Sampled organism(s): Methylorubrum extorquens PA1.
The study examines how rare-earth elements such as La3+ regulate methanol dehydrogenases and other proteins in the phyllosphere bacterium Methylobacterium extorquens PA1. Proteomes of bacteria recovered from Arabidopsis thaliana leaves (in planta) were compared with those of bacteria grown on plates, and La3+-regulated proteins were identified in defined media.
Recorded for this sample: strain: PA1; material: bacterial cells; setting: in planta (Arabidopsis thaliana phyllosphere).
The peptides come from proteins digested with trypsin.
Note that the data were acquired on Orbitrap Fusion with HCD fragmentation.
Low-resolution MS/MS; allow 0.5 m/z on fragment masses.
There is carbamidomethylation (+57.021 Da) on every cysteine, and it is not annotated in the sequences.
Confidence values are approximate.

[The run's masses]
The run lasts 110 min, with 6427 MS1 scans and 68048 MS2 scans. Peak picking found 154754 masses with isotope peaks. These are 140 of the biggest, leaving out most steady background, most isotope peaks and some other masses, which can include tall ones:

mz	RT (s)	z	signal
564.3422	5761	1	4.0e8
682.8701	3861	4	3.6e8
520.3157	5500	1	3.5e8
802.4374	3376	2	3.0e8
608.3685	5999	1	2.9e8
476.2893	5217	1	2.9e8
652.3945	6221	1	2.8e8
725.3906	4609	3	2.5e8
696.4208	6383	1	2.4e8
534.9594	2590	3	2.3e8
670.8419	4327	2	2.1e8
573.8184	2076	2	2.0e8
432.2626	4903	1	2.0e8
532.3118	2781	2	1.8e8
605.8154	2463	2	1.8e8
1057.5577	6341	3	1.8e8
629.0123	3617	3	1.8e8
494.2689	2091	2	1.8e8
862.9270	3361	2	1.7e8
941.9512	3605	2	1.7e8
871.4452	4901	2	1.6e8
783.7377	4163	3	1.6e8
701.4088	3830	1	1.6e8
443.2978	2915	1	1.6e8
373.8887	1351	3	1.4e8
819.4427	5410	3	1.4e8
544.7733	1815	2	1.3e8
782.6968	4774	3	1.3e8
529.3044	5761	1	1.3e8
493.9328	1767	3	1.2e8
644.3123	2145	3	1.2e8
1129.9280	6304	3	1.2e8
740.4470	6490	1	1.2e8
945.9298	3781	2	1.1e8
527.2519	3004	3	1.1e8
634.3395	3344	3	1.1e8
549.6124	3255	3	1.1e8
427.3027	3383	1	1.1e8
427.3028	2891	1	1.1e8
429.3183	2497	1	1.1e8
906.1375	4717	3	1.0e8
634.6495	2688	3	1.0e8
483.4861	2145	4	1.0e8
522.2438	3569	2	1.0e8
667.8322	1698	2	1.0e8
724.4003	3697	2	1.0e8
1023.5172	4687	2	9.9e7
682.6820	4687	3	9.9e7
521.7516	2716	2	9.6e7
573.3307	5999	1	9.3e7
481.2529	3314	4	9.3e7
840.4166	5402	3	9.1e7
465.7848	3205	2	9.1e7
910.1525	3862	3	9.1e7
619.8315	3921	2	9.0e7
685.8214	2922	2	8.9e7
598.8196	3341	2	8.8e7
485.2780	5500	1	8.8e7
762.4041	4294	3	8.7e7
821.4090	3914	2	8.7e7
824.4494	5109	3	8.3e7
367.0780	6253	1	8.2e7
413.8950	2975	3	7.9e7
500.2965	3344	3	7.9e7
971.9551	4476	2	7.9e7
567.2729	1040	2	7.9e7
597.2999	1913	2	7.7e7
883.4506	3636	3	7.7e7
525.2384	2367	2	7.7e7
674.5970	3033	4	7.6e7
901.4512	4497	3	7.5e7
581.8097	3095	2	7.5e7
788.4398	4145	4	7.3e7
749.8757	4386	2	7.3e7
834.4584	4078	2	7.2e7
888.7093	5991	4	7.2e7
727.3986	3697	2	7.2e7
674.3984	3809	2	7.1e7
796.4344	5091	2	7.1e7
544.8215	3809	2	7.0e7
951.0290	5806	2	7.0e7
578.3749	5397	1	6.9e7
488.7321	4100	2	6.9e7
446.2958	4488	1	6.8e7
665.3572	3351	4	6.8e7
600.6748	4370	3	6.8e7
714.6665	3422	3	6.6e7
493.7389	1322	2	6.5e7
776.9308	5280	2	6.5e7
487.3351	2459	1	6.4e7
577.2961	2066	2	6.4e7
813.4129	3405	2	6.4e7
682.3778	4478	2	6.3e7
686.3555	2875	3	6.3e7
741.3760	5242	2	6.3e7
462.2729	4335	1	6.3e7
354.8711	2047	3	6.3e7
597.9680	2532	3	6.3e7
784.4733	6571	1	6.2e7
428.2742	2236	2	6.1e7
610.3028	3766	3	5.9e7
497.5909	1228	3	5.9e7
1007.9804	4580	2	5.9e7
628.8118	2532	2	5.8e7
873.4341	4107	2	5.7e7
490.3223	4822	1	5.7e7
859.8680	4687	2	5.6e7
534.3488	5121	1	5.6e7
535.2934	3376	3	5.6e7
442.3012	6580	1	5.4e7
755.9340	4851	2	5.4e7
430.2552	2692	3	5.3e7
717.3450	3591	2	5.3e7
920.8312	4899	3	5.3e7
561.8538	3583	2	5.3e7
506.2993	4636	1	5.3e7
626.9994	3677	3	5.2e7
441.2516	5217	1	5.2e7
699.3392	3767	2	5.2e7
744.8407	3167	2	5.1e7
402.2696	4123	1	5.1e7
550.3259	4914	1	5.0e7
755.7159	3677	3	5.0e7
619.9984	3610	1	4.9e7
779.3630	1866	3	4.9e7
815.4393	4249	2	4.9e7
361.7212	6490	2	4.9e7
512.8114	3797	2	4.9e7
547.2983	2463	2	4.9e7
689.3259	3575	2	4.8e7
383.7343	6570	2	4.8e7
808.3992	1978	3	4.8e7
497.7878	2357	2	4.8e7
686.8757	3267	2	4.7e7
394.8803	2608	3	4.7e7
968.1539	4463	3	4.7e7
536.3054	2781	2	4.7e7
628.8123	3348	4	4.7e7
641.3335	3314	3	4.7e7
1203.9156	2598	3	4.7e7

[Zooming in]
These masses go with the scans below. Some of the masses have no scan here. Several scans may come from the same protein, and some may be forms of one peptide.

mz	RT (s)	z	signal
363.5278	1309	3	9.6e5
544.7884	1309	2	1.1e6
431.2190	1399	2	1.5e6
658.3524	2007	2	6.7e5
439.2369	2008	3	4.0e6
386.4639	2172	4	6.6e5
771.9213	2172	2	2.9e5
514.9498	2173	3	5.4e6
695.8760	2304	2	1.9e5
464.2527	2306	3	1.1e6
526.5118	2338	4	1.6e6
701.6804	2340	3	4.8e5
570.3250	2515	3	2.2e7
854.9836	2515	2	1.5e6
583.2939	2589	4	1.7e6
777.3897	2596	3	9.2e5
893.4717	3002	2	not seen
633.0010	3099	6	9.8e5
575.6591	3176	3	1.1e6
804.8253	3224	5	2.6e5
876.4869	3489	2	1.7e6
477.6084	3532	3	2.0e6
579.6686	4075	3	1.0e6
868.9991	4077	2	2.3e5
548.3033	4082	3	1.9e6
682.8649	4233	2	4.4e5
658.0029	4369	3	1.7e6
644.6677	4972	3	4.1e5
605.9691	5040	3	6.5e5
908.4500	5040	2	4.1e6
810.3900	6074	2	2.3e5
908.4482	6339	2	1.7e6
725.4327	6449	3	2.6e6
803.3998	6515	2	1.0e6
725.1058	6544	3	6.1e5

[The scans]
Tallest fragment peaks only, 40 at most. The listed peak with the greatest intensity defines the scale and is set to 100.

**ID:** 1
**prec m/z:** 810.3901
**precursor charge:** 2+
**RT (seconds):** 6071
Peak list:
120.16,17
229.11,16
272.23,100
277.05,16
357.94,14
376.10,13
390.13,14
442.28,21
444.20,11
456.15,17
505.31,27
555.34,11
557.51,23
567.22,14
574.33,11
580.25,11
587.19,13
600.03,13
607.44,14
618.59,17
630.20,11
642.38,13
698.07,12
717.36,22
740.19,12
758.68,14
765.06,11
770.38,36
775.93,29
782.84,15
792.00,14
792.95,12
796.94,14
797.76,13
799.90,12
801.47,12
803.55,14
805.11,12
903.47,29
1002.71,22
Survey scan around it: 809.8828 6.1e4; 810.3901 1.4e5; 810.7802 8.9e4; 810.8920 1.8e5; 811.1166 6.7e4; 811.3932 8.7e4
Assignment: DLFEIVWSEGGDPR (high, 99%)
Source protein: Aspartyl/glutamyl-tRNA(Asn/Gln) amidotransferase subunit B (gatB, A9VWZ8, Methylorubrum extorquens)
Identified fragments: 272.23 = y2, 444.20 = y4, 630.20 = y6, 229.11 = b2, 376.10 = b3, 505.31 = b4, 717.36 = y7 or b6, 903.47 = y8 or b7, 801.47 = precursor-H2O++, 120.16 = F immonium

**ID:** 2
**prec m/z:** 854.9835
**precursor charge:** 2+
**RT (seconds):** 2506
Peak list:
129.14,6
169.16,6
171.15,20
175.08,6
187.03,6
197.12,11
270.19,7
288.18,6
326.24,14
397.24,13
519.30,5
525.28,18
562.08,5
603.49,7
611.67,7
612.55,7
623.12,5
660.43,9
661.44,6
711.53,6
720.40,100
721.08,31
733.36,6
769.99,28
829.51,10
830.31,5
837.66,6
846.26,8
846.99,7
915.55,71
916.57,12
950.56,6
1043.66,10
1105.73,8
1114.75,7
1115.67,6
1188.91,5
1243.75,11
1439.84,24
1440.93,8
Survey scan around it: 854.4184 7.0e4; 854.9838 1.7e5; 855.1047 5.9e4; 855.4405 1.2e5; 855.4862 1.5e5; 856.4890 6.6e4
Assignment: AVVPVEAKPVTVTGADR (high, 99%)
Source protein: DUF3618 domain-containing protein (BK022_06145, A0A1S1PBI9, Methylorubrum extorquens)
Identified fragments: 175.08 = y1, 519.30 = y5, 915.55 = y9, 1043.66 = y10, 1114.75 = y11, 1243.75 = y12, 1439.84 = y14, 720.40 = y14++, 769.99 = y15++, 171.15 = b2, 270.19 = b3, 711.53 = y14-H2O++, 846.26 = precursor-H2O++, 916.57 = y9 iso1, 1115.67 = y11 iso1, 1440.93 = y14 iso1

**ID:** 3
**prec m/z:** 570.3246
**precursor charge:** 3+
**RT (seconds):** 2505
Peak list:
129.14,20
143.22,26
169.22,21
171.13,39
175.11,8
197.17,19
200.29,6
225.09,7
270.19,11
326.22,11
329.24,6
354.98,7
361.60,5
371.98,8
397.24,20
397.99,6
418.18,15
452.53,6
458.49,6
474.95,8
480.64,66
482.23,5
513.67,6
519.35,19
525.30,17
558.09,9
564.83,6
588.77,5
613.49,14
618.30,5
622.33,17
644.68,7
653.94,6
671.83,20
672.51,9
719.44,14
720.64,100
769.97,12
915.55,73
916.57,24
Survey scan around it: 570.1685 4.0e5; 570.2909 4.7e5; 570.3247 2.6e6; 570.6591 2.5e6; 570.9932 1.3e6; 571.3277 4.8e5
Same neutral mass as scan 2, in a different charge state and at about the same time. The peaks in common include that scan's b2, b3, y1, y5, y9, y14++ and y15++.
Assignment: AVVPVEAKPVTVTGADR (high, 99%)
Source protein: DUF3618 domain-containing protein (BK022_06145, A0A1S1PBI9, Methylorubrum extorquens)
Identified fragments: 175.11 = y1, 418.18 = y4, 519.35 = y5, 618.30 = y6, 719.44 = y7, 915.55 = y9, 458.49 = y9++, 558.09 = y11++, 622.33 = y12++, 671.83 = y13++, 720.64 = y14++, 480.64 = y14+++, 769.97 = y15++, 171.13 = b2, 270.19 = b3, 397.99 = b8++, 613.49 = y12-H2O++, 143.22 = a2, 916.57 = y9 iso1

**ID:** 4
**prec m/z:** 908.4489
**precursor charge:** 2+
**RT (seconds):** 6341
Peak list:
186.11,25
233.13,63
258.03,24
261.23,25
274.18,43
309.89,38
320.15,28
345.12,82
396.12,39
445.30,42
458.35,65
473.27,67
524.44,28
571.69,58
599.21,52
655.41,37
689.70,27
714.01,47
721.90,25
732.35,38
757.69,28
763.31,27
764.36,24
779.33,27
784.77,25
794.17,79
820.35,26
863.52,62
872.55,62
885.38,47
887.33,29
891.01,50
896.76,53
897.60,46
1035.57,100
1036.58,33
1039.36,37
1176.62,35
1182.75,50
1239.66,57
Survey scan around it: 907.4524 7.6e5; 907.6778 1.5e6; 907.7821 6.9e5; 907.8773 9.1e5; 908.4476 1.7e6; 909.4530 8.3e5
Assignment: QTPYSGFYDDALLAVR (high, 99%)
Source protein: DUF3618 domain-containing protein (BK022_06145, A0A1S1PBI9, Methylorubrum extorquens)
Identified fragments: 274.18 = y2, 345.12 = y3, 458.35 = y4, 872.55 = y8, 1035.57 = y9, 1182.75 = y10, 1239.66 = y11, 794.17 = y14++, 473.27 = b4-NH3, 763.31 = b7-H2O, 1036.58 = y9 iso1

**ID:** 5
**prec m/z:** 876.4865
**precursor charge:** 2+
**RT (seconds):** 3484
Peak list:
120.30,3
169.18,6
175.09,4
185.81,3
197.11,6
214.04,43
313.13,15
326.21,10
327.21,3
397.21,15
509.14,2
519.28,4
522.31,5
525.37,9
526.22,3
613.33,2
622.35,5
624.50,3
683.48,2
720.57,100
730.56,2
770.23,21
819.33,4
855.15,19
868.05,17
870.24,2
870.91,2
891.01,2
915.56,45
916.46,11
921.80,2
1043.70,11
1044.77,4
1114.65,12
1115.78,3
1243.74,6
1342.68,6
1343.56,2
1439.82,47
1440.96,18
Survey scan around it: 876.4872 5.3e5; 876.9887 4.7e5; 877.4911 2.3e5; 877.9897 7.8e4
Against scan 2, the neutral mass is about 43.01 Da heavier. Recurring here: scan 2's y5, y9, y10, y11, y12, y14, y14++ and y15++. Shifted by that mass: scan 2's b2 to 214.04, b3 to 313.13.
Assignment: (carb)-AVVPVEAKPVTVTGADR (medium, 80%)
Source protein: DUF3618 domain-containing protein (BK022_06145, A0A1S1PBI9, Methylorubrum extorquens), if the peptide is right
Identified fragments: 175.09 = y1, 519.28 = y5, 915.56 = y9, 1043.70 = y10, 522.31 = y10++, 1114.65 = y11, 1243.74 = y12, 622.35 = y12++, 1342.68 = y13, 1439.82 = y14, 720.57 = y14++, 770.23 = y15++, 214.04 = b2, 313.13 = b3, 509.14 = b5, 613.33 = y12-H2O++, 197.11 = b2-NH3, 1044.77 = y10 iso1, 1115.78 = y11 iso1, 1343.56 = y13 iso1, 1440.96 = y14 iso1

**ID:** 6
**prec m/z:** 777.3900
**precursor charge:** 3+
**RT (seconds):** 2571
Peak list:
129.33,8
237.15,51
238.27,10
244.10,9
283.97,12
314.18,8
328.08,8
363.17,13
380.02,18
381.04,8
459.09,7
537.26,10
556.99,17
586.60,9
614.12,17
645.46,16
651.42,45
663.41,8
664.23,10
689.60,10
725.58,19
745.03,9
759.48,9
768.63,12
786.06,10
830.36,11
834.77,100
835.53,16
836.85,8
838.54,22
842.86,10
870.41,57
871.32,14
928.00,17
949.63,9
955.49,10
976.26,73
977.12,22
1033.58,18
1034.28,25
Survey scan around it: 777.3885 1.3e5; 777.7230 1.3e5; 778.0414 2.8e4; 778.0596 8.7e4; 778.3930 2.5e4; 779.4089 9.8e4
Assignment: TYDPDAPGGRPLHDLPPERQV (fairly high, 90%)
Source protein: DUF3618 domain-containing protein (BK022_06145, A0A1S1PBI9, Methylorubrum extorquens)
Identified fragments: 725.58 = y6, 838.54 = y7, 786.06 = y14++, 834.77 = y15++, 556.99 = y15+++, 870.41 = y16++, 976.26 = y18++, 1033.58 = y19++, 380.02 = b3, 663.41 = b6, 459.09 = b4-H2O, 842.86 = b16-H2O++, 237.15 = a2, 363.17 = y6++ or b3-NH3, 689.60 = b13++ or y19+++

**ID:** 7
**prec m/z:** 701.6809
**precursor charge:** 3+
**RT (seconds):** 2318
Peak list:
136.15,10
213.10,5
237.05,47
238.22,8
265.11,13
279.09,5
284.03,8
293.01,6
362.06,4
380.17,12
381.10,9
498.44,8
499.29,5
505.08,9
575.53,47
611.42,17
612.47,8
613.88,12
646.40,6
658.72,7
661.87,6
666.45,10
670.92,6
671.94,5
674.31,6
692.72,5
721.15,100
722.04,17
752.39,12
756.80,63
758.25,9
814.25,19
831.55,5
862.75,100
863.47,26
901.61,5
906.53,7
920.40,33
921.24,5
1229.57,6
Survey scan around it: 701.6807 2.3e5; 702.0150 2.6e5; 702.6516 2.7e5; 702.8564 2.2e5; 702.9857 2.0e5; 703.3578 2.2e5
Compared with scan 6, this peptide measures about 227.13 Da lighter. The peaks in common include that scan's b3. Moved by the same mass, divided by the ion's charge: that scan's y7 to 611.42 (y5 here), y15++ to 721.15 (y13++ here), y16++ to 756.80 (y14++ here), y18++ to 862.75 (y16++ here), y19++ to 920.40 (y17++ here).
Assignment: TYDPDAPGGRPLHDLPPER (high, 99%)
Source protein: DUF3618 domain-containing protein (BK022_06145, A0A1S1PBI9, Methylorubrum extorquens)
Identified fragments: 611.42 = y5, 863.47 = y7, 1229.57 = y10, 721.15 = y13++, 756.80 = y14++, 814.25 = y15++, 862.75 = y16++, 575.53 = y16+++, 920.40 = y17++, 613.88 = y17+++, 265.11 = b2, 380.17 = b3, 362.06 = b3-H2O, 237.05 = a2, 136.15 = Y immonium, 612.47 = y5 iso1

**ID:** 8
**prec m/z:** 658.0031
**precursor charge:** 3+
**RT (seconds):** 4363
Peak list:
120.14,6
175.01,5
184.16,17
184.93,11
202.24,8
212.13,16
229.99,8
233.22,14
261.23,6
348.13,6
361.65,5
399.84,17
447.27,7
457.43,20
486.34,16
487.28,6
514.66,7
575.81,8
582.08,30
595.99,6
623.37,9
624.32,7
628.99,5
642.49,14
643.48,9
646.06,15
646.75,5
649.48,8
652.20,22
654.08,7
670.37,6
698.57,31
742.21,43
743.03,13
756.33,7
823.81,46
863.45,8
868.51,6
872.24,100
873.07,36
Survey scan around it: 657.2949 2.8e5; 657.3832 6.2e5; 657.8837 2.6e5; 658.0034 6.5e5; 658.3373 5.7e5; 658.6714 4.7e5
Assignment: QTPYSGFYDDALLAVRR (high, 99%)
Source protein: DUF3618 domain-containing protein (BK022_06145, A0A1S1PBI9, Methylorubrum extorquens)
Identified fragments: 175.01 = y1, 399.84 = y7++, 457.43 = y8++, 514.66 = y9++, 698.57 = y12++, 742.21 = y13++, 823.81 = y14++, 872.24 = y15++, 582.08 = y15+++, 229.99 = b2, 623.37 = b11++, 212.13 = b2-H2O, 202.24 = a2, 652.20 = precursor-H2O+++, 120.14 = F immonium

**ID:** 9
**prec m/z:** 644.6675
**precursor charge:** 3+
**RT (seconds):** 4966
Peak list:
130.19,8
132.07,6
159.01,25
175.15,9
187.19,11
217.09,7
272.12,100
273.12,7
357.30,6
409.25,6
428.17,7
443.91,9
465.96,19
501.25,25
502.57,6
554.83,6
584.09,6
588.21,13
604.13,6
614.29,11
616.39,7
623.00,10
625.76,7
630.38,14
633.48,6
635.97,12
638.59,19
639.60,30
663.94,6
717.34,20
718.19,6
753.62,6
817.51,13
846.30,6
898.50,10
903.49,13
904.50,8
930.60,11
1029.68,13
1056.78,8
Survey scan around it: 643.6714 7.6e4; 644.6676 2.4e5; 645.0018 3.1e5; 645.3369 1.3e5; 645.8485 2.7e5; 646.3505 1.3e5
Relative to scan 1, the neutral mass is about 312.22 Da heavier. The peaks in common include scan 1's y2 and y6. Shifted by that mass: that scan's b4 to 817.51 (b7 here).
Assignment: IAKDLFEIVWSEGGDPR (high, 99%)
Source protein: Aspartyl/glutamyl-tRNA(Asn/Gln) amidotransferase subunit B (gatB, A9VWZ8, Methylorubrum extorquens)
Identified fragments: 175.15 = y1, 272.12 = y2, 501.25 = y5, 630.38 = y6, 717.34 = y7, 903.49 = y8, 623.00 = y11++, 428.17 = b4, 817.51 = b7, 409.25 = b7++, 930.60 = b8, 465.96 = b8++, 1029.68 = b9, 614.29 = y11-NH3++ or y11-H2O++, 159.01 = W immonium, 718.19 = y7 iso1, 904.50 = y8 iso1

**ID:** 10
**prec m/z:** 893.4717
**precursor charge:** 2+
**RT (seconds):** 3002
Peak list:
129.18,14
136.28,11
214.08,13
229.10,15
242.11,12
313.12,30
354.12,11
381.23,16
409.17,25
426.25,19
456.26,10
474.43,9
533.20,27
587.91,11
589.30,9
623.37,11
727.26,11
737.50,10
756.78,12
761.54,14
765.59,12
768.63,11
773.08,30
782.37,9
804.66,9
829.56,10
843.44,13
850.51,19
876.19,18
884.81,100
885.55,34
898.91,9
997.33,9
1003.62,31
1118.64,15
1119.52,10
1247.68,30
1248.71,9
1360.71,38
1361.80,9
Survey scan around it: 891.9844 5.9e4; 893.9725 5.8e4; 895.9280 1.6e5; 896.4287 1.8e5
Assignment: QIAILEDGGKIDQETR (high, 99%)
Source protein: Aspartyl/glutamyl-tRNA(Asn/Gln) amidotransferase subunit B (gatB, A9VWZ8, Methylorubrum extorquens)
Identified fragments: 533.20 = y4, 761.54 = y6, 1003.62 = y9, 1118.64 = y10, 1247.68 = y11, 1360.71 = y12, 737.50 = y13++, 773.08 = y14++, 829.56 = y15++, 242.11 = b2, 313.12 = b3, 426.25 = b4, 409.17 = b4-NH3, 765.59 = b7-H2O, 214.08 = a2, 884.81 = precursor-H2O++, 1119.52 = y10 iso1, 1248.71 = y11 iso1, 1361.80 = y12 iso1

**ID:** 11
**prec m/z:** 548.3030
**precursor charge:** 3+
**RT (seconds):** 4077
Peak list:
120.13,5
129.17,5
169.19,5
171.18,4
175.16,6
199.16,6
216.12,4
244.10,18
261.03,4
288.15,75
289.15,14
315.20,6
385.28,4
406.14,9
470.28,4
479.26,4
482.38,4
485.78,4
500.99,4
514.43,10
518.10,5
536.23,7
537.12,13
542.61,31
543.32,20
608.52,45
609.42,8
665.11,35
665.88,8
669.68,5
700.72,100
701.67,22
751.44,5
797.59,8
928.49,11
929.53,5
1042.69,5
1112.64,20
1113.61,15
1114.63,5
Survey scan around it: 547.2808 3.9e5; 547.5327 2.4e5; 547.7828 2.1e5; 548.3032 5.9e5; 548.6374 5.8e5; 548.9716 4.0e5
Assignment: SGVALMEIVSRPDLR (fairly high, 90%)
Source protein: Aspartyl/glutamyl-tRNA(Asn/Gln) amidotransferase subunit B (gatB, A9VWZ8, Methylorubrum extorquens)
Identified fragments: 175.16 = y1, 288.15 = y2, 608.52 = y10++, 406.14 = y10+++, 665.11 = y11++, 700.72 = y12++, 244.10 = b3, 315.20 = b4, 385.28 = y3-H2O, 482.38 = y4-H2O, 216.12 = a3

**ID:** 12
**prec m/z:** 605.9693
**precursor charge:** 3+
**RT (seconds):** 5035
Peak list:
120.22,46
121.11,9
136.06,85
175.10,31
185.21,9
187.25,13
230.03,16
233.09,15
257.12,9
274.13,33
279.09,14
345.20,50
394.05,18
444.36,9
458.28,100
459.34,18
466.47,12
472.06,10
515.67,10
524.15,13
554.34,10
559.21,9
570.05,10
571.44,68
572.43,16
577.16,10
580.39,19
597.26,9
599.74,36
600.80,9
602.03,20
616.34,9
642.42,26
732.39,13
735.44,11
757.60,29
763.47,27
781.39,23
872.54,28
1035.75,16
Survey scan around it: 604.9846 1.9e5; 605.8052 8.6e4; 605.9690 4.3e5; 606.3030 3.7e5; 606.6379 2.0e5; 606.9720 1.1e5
The same neutral mass as scan 4, in a different charge state, but 22 min earlier. The peaks in common include scan 4's y2, y3, y4 and y8.
Assignment: QTPYSGFYDDALLAVR (high, 99%)
Source protein: DUF3618 domain-containing protein (BK022_06145, A0A1S1PBI9, Methylorubrum extorquens)
Identified fragments: 175.10 = y1, 274.13 = y2, 345.20 = y3, 458.28 = y4, 571.44 = y5, 642.42 = y6, 757.60 = y7, 872.54 = y8, 230.03 = b2, 577.16 = b5, 781.39 = b7, 257.12 = y2-NH3, 554.34 = y5-NH3, 559.21 = b5-H2O, 616.34 = b6-H2O, 120.22 = F immonium, 136.06 = Y immonium, 459.34 = y4 iso1, 572.43 = y5 iso1

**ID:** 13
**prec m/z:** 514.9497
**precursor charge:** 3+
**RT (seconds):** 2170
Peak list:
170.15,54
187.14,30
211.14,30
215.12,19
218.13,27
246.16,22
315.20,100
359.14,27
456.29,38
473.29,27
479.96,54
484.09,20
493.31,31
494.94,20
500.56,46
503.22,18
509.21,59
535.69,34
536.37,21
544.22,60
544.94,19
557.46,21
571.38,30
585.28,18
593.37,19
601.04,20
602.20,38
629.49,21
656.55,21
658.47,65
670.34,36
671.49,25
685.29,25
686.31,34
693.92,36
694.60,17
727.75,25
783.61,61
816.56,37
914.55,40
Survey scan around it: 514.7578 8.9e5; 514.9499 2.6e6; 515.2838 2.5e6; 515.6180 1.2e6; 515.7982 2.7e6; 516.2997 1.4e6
Assignment: ARLDETIDRIQGR (high, 99%)
Source protein: DUF3618 domain-containing protein (BK022_06145, A0A1S1PBI9, Methylorubrum extorquens)
Identified fragments: 473.29 = y4, 629.49 = y5, 315.20 = y5++, 479.96 = y8++, 544.22 = y9++, 602.20 = y10++, 658.47 = y11++, 456.29 = b4, 585.28 = b5, 686.31 = b6, 914.55 = b8, 535.69 = b9++, 656.55 = b11++, 685.29 = b12++, 215.12 = y2-NH3, 509.21 = precursor-H2O+++

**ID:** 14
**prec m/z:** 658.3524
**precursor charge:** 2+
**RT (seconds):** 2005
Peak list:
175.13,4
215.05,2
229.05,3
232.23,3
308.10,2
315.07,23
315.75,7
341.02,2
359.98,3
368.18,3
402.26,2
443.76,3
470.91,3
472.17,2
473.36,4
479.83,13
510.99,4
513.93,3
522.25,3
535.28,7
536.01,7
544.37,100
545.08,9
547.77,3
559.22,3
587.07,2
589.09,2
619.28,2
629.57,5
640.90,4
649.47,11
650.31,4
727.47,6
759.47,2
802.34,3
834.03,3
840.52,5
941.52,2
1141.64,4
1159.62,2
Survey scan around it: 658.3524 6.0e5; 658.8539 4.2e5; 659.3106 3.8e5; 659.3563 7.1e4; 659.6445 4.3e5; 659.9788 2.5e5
Relative to scan 13, the neutral mass is about 227.14 Da lighter. Recurring here: that scan's y4, y5, y5++, y8++ and y9++. Shifted by that mass: scan 13's b4 to 229.05 (b2 here).
Assignment: LDETIDRIQGR (high, 99%)
Source protein: DUF3618 domain-containing protein (BK022_06145, A0A1S1PBI9, Methylorubrum extorquens)
Identified fragments: 175.13 = y1, 232.23 = y2, 473.36 = y4, 629.57 = y5, 315.07 = y5++, 479.83 = y8++, 544.37 = y9++, 229.05 = b2, 1141.64 = b10, 215.05 = y2-NH3, 727.47 = y6-NH3, 840.52 = y7-NH3, 941.52 = y8-NH3, 649.47 = precursor-H2O++

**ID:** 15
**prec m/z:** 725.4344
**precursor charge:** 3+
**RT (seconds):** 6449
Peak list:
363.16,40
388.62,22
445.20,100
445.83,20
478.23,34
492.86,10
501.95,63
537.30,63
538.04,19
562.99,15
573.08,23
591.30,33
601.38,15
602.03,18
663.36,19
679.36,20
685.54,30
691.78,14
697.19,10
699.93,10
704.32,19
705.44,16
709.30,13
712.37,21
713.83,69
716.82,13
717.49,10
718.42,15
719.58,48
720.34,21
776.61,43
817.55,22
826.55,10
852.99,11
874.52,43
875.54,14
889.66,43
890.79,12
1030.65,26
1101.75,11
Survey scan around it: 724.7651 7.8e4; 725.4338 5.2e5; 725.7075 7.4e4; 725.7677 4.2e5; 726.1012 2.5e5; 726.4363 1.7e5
Assignment: RNPVPVLLIAAGVGLLLN(deam)GMR (high, 98%)
Source protein: DUF3618 domain-containing protein (BK022_06145, A0A1S1PBI9, Methylorubrum extorquens)
Identified fragments: 363.16 = y3, 478.23 = y4, 591.30 = y5, 704.32 = y6, 817.55 = y7, 874.52 = y8, 1030.65 = y10, 1101.75 = y11, 699.93 = y14++, 663.36 = b6, 776.61 = b7, 889.66 = b8, 445.20 = b8++, 501.95 = b9++, 537.30 = b10++, 573.08 = b11++, 601.38 = b12++, 679.36 = b14++, 719.58 = precursor-H2O+++, 875.54 = y8 iso1, 890.79 = b8 iso1

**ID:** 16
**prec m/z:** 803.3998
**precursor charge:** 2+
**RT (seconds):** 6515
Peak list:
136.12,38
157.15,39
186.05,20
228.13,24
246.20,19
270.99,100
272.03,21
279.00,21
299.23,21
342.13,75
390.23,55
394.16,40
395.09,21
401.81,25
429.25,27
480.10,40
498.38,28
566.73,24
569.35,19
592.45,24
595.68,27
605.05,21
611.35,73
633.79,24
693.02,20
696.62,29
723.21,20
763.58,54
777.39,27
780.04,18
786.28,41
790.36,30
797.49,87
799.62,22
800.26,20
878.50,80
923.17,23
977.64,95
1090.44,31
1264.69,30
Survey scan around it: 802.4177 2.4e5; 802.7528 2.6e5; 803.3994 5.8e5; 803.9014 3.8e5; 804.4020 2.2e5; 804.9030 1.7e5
Assignment: (carb)-LNASSLVDEMLGSAR (fairly high, 90%)
Source protein: DUF3618 domain-containing protein (BK022_06145, A0A1S1PBI9, Methylorubrum extorquens)
Identified fragments: 246.20 = y2, 390.23 = y4, 763.58 = y7, 878.50 = y8, 977.64 = y9, 1090.44 = y10, 1264.69 = y12, 157.15 = b1, 270.99 = b2, 342.13 = b3, 429.25 = b4, 228.13 = y2-H2O, 498.38 = b5-H2O, 611.35 = b6-H2O

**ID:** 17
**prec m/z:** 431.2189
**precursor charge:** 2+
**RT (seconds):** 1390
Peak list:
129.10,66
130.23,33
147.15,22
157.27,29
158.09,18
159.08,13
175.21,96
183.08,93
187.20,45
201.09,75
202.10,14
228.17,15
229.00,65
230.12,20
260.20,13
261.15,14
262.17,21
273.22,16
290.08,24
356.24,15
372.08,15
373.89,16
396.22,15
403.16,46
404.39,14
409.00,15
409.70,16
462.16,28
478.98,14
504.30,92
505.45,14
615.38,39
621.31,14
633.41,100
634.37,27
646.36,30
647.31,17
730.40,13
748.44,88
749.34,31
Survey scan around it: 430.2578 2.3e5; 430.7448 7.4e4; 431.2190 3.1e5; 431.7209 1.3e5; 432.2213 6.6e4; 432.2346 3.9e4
Assignment: LDETIDR (high, 98%)
Source protein: DUF3618 domain-containing protein (BK022_06145, A0A1S1PBI9, Methylorubrum extorquens)
Identified fragments: 175.21 = y1, 290.08 = y2, 403.16 = y3, 504.30 = y4, 633.41 = y5, 748.44 = y6, 229.00 = b2, 157.27 = y1-H2O, 273.22 = y2-NH3, 730.40 = y6-H2O, 201.09 = a2, 505.45 = y4 iso1, 634.37 = y5 iso1, 749.34 = y6 iso1

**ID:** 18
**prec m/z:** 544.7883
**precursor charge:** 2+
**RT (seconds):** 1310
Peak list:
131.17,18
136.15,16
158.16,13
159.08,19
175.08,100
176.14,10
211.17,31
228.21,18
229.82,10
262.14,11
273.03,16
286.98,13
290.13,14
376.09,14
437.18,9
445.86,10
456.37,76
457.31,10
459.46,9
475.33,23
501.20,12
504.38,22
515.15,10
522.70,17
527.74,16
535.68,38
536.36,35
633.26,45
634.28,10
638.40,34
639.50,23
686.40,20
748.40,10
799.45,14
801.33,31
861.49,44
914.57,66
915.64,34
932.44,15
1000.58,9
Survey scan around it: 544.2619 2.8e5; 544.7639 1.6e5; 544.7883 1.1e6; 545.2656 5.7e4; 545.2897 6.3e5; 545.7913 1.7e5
Compared with scan 17, the neutral mass is about 227.14 Da heavier. The peaks in common include scan 17's y1, y2, y4, y5 and y6. Moved by the same mass: that scan's b2 to 456.37 (b4 here).
Assignment: ARLDETIDR (high, 99%)
Source protein: DUF3618 domain-containing protein (BK022_06145, A0A1S1PBI9, Methylorubrum extorquens)
Identified fragments: 175.08 = y1, 290.13 = y2, 504.38 = y4, 633.26 = y5, 748.40 = y6, 861.49 = y7, 228.21 = b2, 456.37 = b4, 686.40 = b6, 799.45 = b7, 914.57 = b8, 158.16 = y1-NH3, 1000.58 = y8-NH3, 211.17 = b2-NH3, 535.68 = precursor-H2O++, 457.31 = b4 iso1, 634.28 = y5 iso1, 915.64 = b8 iso1

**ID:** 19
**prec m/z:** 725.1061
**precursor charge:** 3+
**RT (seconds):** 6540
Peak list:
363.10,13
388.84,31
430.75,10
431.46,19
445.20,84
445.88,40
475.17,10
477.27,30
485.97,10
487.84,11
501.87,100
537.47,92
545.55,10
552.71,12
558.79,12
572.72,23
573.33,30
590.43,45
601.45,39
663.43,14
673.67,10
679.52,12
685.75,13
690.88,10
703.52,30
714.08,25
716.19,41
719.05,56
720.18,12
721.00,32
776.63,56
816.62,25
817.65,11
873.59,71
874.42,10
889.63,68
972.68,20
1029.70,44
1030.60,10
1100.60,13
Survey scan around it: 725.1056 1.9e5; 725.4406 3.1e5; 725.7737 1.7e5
Compared with scan 15, the neutral mass is about 0.98 Da lighter. Shared peaks include that scan's b6, b7, b8, b9++, b10++, b12++ and b14++.
Assignment: RNPVPVLLIAAGVGLLLNGMR (high, 99%)
Source protein: DUF3618 domain-containing protein (BK022_06145, A0A1S1PBI9, Methylorubrum extorquens)
Identified fragments: 477.27 = y4, 590.43 = y5, 703.52 = y6, 816.62 = y7, 873.59 = y8, 972.68 = y9, 1029.70 = y10, 1100.60 = y11, 663.43 = b6, 776.63 = b7, 388.84 = b7++, 889.63 = b8, 501.87 = b9++, 537.47 = b10++, 601.45 = b12++, 679.52 = b14++, 573.33 = b11++ or y5-NH3, 817.65 = y7 iso1, 874.42 = y8 iso1, 1030.60 = y10 iso1

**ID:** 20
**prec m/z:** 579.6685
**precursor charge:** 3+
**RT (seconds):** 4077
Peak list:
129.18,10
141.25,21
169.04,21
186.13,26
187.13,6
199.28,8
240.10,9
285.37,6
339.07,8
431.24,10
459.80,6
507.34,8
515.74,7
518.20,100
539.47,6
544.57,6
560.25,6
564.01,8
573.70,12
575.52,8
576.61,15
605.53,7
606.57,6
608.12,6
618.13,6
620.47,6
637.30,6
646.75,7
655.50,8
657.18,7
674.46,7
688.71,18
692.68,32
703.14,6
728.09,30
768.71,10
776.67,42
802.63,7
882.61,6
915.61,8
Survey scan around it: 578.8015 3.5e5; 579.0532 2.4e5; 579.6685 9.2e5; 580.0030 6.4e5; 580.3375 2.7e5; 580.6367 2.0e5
Assignment: ANPAAVNALLKDKLGIE (high, 99%)
Source protein: Aspartyl/glutamyl-tRNA(Asn/Gln) amidotransferase subunit B (gatB, A9VWZ8, Methylorubrum extorquens)
Identified fragments: 431.24 = y4, 674.46 = y6, 802.63 = y7, 915.61 = y8, 657.18 = y12++, 692.68 = y13++, 728.09 = y14++, 776.67 = y15++, 518.20 = y15+++, 186.13 = b2, 169.04 = b2-NH3, 507.34 = b6-NH3, 573.70 = precursor-H2O+++

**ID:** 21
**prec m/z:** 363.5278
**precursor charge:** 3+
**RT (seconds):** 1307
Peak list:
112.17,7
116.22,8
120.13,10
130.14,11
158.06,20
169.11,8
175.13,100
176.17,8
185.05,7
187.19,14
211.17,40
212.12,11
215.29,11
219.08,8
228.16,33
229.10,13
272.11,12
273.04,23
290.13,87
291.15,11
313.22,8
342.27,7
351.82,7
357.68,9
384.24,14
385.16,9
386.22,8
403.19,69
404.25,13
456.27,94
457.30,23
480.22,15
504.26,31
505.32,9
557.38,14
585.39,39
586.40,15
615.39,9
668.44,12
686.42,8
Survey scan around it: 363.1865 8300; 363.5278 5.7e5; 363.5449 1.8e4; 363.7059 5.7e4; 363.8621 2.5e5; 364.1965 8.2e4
The same neutral mass as scan 18, in a different charge state and at about the same time. The peaks in common include scan 18's b2, b4, b6, y1, y2 and y4.
Assignment: ARLDETIDR (high, 99%)
Source protein: DUF3618 domain-containing protein (BK022_06145, A0A1S1PBI9, Methylorubrum extorquens)
Identified fragments: 175.13 = y1, 290.13 = y2, 403.19 = y3, 504.26 = y4, 228.16 = b2, 456.27 = b4, 585.39 = b5, 686.42 = b6, 158.06 = y1-NH3, 272.11 = y2-H2O, 211.17 = b2-NH3, 313.22 = a3, 357.68 = precursor-H2O+++, 404.25 = y3 iso1, 457.30 = b4 iso1, 505.32 = y4 iso1, 586.40 = b5 iso1

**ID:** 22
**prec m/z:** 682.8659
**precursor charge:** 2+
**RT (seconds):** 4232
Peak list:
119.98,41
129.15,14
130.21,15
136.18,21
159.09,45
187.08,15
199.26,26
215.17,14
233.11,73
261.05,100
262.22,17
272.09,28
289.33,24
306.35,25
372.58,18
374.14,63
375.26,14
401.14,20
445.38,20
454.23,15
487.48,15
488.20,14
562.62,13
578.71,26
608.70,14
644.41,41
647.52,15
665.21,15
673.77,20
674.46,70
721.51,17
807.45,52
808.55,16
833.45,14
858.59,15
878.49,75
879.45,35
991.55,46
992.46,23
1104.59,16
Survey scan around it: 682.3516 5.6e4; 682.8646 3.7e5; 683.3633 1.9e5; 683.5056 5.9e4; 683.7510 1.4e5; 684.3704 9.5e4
Assignment: LFLIAYQDEPR (high, 99%)
Source protein: Putative restriction endonuclease domain-containing protein (BK022_15130, A0A1S1P5W9, Methylorubrum extorquens)
Identified fragments: 272.09 = y2, 401.14 = y3, 644.41 = y5, 807.45 = y6, 878.49 = y7, 991.55 = y8, 1104.59 = y9, 261.05 = b2, 374.14 = b3, 487.48 = b4, 721.51 = b6, 233.11 = a2, 673.77 = precursor-H2O++, 119.98 = F immonium, 136.18 = Y immonium, 375.26 = b3 iso1, 808.55 = y6 iso1, 879.45 = y7 iso1, 992.46 = y8 iso1

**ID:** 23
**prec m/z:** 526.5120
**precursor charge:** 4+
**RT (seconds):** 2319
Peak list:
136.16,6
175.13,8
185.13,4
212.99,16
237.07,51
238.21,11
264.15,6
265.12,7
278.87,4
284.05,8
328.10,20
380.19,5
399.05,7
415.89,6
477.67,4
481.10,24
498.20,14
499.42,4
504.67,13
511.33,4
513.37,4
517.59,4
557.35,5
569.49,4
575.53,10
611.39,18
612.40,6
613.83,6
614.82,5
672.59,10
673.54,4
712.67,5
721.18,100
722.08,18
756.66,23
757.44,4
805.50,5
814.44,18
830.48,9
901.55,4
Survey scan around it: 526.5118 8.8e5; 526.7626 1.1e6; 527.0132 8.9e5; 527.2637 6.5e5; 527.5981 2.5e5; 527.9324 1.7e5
The same neutral mass as scan 7, at another charge and at about the same time. Recurring here: that scan's b2, b3, y5, y13++, y14++, y16+++ and y17+++.
Assignment: TYDPDAPGGRPLHDLPPER (high, 99%)
Source protein: DUF3618 domain-containing protein (BK022_06145, A0A1S1PBI9, Methylorubrum extorquens)
Identified fragments: 175.13 = y1, 498.20 = y4, 611.39 = y5, 672.59 = y12++, 721.18 = y13++, 756.66 = y14++, 504.67 = y14+++, 575.53 = y16+++, 613.83 = y17+++, 265.12 = b2, 380.19 = b3, 237.07 = a2, 481.10 = y13+++ or y4-NH3, 136.16 = Y immonium, 612.40 = y5 iso1

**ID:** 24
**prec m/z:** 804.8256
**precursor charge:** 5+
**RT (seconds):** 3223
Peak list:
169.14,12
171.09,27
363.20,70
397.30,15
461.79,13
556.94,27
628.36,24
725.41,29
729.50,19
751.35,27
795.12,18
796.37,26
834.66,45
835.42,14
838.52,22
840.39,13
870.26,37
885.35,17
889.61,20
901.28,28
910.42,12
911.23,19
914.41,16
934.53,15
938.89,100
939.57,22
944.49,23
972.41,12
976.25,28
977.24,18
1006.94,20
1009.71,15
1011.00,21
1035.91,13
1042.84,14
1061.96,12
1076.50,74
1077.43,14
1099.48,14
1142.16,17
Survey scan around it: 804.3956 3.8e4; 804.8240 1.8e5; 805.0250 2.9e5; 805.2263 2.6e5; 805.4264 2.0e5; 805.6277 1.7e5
Against scan 6, this peptide measures about 1689.94 Da heavier. Shared peaks include scan 6's y6, y7, y15++, y16++ and y18++.
Assignment: AVVPVEAKPVTVTGADRTYDPDAPGGRPLHDLPPERQV (fairly high, 90%)
Source protein: DUF3618 domain-containing protein (BK022_06145, A0A1S1PBI9, Methylorubrum extorquens)
Identified fragments: 628.36 = y5, 725.41 = y6, 363.20 = y6++, 838.52 = y7, 834.66 = y15++, 870.26 = y16++, 976.25 = y18++, 944.49 = y26+++, 1011.00 = y28+++, 1076.50 = y30+++, 171.09 = b2, 1035.91 = b20++, 1099.48 = b32+++

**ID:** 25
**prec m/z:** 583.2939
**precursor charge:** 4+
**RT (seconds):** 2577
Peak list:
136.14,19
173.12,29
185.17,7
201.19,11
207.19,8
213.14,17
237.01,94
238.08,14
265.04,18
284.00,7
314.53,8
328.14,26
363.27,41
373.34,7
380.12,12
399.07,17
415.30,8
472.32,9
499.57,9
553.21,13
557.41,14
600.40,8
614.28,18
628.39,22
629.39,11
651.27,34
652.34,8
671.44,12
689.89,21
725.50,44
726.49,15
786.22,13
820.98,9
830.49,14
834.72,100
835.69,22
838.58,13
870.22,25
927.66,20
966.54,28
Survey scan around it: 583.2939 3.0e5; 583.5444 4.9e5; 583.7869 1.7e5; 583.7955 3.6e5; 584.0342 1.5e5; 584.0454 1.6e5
Same neutral mass as scan 6, in a different charge state and at about the same time. Shared peaks include that scan's b3, y6, y7, y14++, y15++ and y16++.
Assignment: TYDPDAPGGRPLHDLPPERQV (high, 99%)
Source protein: DUF3618 domain-containing protein (BK022_06145, A0A1S1PBI9, Methylorubrum extorquens)
Identified fragments: 628.39 = y5, 725.50 = y6, 363.27 = y6++, 838.58 = y7, 786.22 = y14++, 834.72 = y15++, 870.22 = y16++, 927.66 = y17++, 265.04 = b2, 380.12 = b3, 237.01 = a2, 651.27 = y11++ or y18+++, 136.14 = Y immonium, 629.39 = y5 iso1, 726.49 = y6 iso1

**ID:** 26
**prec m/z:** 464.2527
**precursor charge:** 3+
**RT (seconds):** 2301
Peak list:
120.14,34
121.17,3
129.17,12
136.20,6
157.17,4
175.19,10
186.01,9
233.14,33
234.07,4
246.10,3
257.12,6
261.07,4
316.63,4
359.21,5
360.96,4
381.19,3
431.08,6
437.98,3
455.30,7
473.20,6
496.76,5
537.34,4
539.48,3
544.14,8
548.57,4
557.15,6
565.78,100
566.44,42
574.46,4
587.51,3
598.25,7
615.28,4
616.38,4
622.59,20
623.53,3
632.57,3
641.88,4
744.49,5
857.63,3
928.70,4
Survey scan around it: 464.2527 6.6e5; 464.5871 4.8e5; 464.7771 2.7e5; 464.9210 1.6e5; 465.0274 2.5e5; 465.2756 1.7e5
Assignment: FIGQAIETEARR (high, 99%)
Source protein: Aspartyl/glutamyl-tRNA(Asn/Gln) amidotransferase subunit B (gatB, A9VWZ8, Methylorubrum extorquens)
Identified fragments: 175.19 = y1, 381.19 = y6++, 437.98 = y7++, 473.20 = y8++, 537.34 = y9++, 565.78 = y10++, 622.59 = y11++, 261.07 = b2, 615.28 = y5-NH3, 233.14 = a2, 120.14 = F immonium

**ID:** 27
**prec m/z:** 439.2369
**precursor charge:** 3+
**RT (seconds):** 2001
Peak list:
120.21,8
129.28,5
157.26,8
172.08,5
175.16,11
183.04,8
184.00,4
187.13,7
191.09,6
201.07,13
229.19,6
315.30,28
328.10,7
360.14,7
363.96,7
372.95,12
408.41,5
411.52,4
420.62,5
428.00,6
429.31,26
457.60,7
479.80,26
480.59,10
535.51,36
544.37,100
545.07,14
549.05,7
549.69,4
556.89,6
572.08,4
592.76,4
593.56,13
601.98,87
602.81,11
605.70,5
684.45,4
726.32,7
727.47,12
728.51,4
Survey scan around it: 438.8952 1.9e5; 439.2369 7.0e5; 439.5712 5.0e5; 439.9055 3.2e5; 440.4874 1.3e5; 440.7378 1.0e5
The same neutral mass as scan 14, at another charge and at about the same time. Recurring here: scan 14's b2, y1, y5++, y8++ and y9++.
Assignment: LDETIDRIQGR (high, 99%)
Source protein: DUF3618 domain-containing protein (BK022_06145, A0A1S1PBI9, Methylorubrum extorquens)
Identified fragments: 175.16 = y1, 360.14 = y3, 315.30 = y5++, 372.95 = y6++, 429.31 = y7++, 479.80 = y8++, 544.37 = y9++, 601.98 = y10++, 229.19 = b2, 157.26 = y1-H2O, 727.47 = y6-NH3, 535.51 = y9-H2O++, 201.07 = a2, 728.51 = y6-NH3 iso1

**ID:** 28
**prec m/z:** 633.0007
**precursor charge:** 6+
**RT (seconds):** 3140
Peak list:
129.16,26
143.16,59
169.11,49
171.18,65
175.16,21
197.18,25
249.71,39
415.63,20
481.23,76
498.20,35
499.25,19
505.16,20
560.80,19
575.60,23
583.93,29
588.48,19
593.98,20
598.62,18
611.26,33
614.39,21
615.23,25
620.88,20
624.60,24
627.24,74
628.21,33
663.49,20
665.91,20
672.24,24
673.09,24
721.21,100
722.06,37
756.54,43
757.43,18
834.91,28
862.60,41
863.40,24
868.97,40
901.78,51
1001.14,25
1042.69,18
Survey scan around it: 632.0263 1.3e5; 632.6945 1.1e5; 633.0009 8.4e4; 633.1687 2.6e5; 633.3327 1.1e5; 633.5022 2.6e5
Relative to scan 24, the neutral mass is about 227.13 Da lighter. The peaks in common include scan 24's b2. Shifted by that mass, divided by the ion's charge: scan 24's y6 to 498.20 (y4 here), y6++ to 249.71 (y4++ here), y7 to 611.26 (y5 here), y16++ to 756.54 (y14++ here).
Assignment: AVVPVEAKPVTVTGADRTYDPDAPGGRPLHDLPPER (fairly high, 90%)
Source protein: DUF3618 domain-containing protein (BK022_06145, A0A1S1PBI9, Methylorubrum extorquens)
Identified fragments: 175.16 = y1, 498.20 = y4, 249.71 = y4++, 611.26 = y5, 615.23 = y10++, 672.24 = y12++, 756.54 = y14++, 834.91 = y23+++, 901.78 = y25+++, 171.18 = b2, 143.16 = a2, 862.60 = y16++ or y24-H2O+++

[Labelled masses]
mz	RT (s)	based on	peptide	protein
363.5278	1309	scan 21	ARLDETIDR	DUF3618 domain-containing protein (A0A1S1PBI9)
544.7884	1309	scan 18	ARLDETIDR	DUF3618 domain-containing protein (A0A1S1PBI9)
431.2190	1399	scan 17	LDETIDR	DUF3618 domain-containing protein (A0A1S1PBI9)
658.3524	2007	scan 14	LDETIDRIQGR	DUF3618 domain-containing protein (A0A1S1PBI9)
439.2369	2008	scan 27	LDETIDRIQGR	DUF3618 domain-containing protein (A0A1S1PBI9)
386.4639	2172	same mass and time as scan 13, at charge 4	ARLDETIDRIQGR	DUF3618 domain-containing protein (A0A1S1PBI9)
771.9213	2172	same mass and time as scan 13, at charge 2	ARLDETIDRIQGR	DUF3618 domain-containing protein (A0A1S1PBI9)
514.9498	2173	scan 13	ARLDETIDRIQGR	DUF3618 domain-containing protein (A0A1S1PBI9)
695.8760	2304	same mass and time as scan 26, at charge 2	FIGQAIETEARR	gatB
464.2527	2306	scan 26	FIGQAIETEARR	gatB
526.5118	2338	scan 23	TYDPDAPGGRPLHDLPPER	DUF3618 domain-containing protein (A0A1S1PBI9)
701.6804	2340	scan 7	TYDPDAPGGRPLHDLPPER	DUF3618 domain-containing protein (A0A1S1PBI9)
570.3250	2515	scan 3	AVVPVEAKPVTVTGADR	DUF3618 domain-containing protein (A0A1S1PBI9)
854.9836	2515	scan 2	AVVPVEAKPVTVTGADR	DUF3618 domain-containing protein (A0A1S1PBI9)
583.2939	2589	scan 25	TYDPDAPGGRPLHDLPPERQV	DUF3618 domain-containing protein (A0A1S1PBI9)
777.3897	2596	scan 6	TYDPDAPGGRPLHDLPPERQV	DUF3618 domain-containing protein (A0A1S1PBI9)
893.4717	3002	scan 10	QIAILEDGGKIDQETR	gatB
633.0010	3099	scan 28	AVVPVEAKPVTVTGADRTYDPDAPGGRPLHDLPPER	DUF3618 domain-containing protein (A0A1S1PBI9)
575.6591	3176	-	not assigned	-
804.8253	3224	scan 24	AVVPVEAKPVTVTGADRTYDPDAPGGRPLHDLPPERQV	DUF3618 domain-containing protein (A0A1S1PBI9)
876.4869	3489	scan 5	(carb)-AVVPVEAKPVTVTGADR (uncertain)	DUF3618 domain-containing protein (A0A1S1PBI9), if the peptide is right
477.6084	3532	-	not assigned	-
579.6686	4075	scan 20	ANPAAVNALLKDKLGIE	gatB
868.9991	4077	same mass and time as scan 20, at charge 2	ANPAAVNALLKDKLGIE	gatB
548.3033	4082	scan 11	SGVALMEIVSRPDLR	gatB
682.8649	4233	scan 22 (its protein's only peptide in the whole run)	LFLIAYQDEPR	Putative restriction endonuclease domain-containing protein (A0A1S1P5W9) (rests on one peptide)
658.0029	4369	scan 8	QTPYSGFYDDALLAVRR	DUF3618 domain-containing protein (A0A1S1PBI9)
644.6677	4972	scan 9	IAKDLFEIVWSEGGDPR	gatB
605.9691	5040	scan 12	QTPYSGFYDDALLAVR	DUF3618 domain-containing protein (A0A1S1PBI9)
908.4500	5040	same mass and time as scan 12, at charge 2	QTPYSGFYDDALLAVR	DUF3618 domain-containing protein (A0A1S1PBI9)
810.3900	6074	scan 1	DLFEIVWSEGGDPR	gatB
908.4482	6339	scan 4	QTPYSGFYDDALLAVR	DUF3618 domain-containing protein (A0A1S1PBI9)
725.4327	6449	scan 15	RNPVPVLLIAAGVGLLLN(deam)GMR	DUF3618 domain-containing protein (A0A1S1PBI9)
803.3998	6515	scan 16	(carb)-LNASSLVDEMLGSAR	DUF3618 domain-containing protein (A0A1S1PBI9)
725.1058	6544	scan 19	RNPVPVLLIAAGVGLLLNGMR	DUF3618 domain-containing protein (A0A1S1PBI9)

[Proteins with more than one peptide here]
- Scans 1, 9, 10, 11, 20 and 26: 6 peptides of Aspartyl/glutamyl-tRNA(Asn/Gln) amidotransferase subunit B (gatB, A9VWZ8, Methylorubrum extorquens). These scans cover residues 162-176, 236-263, 401-417 and 474-490 of its 490 residues.
- Scans 2, 3, 4, 6, 7, 8, 12, 13, 14, 15, 16, 17, 18, 19, 21, 23, 24, 25, 27 and 28: 13 peptides of DUF3618 domain-containing protein (BK022_06145, A0A1S1PBI9, Methylorubrum extorquens). These scans cover residues 17-81 and 91-128 of its 128 residues. Scan 5 may belong here too.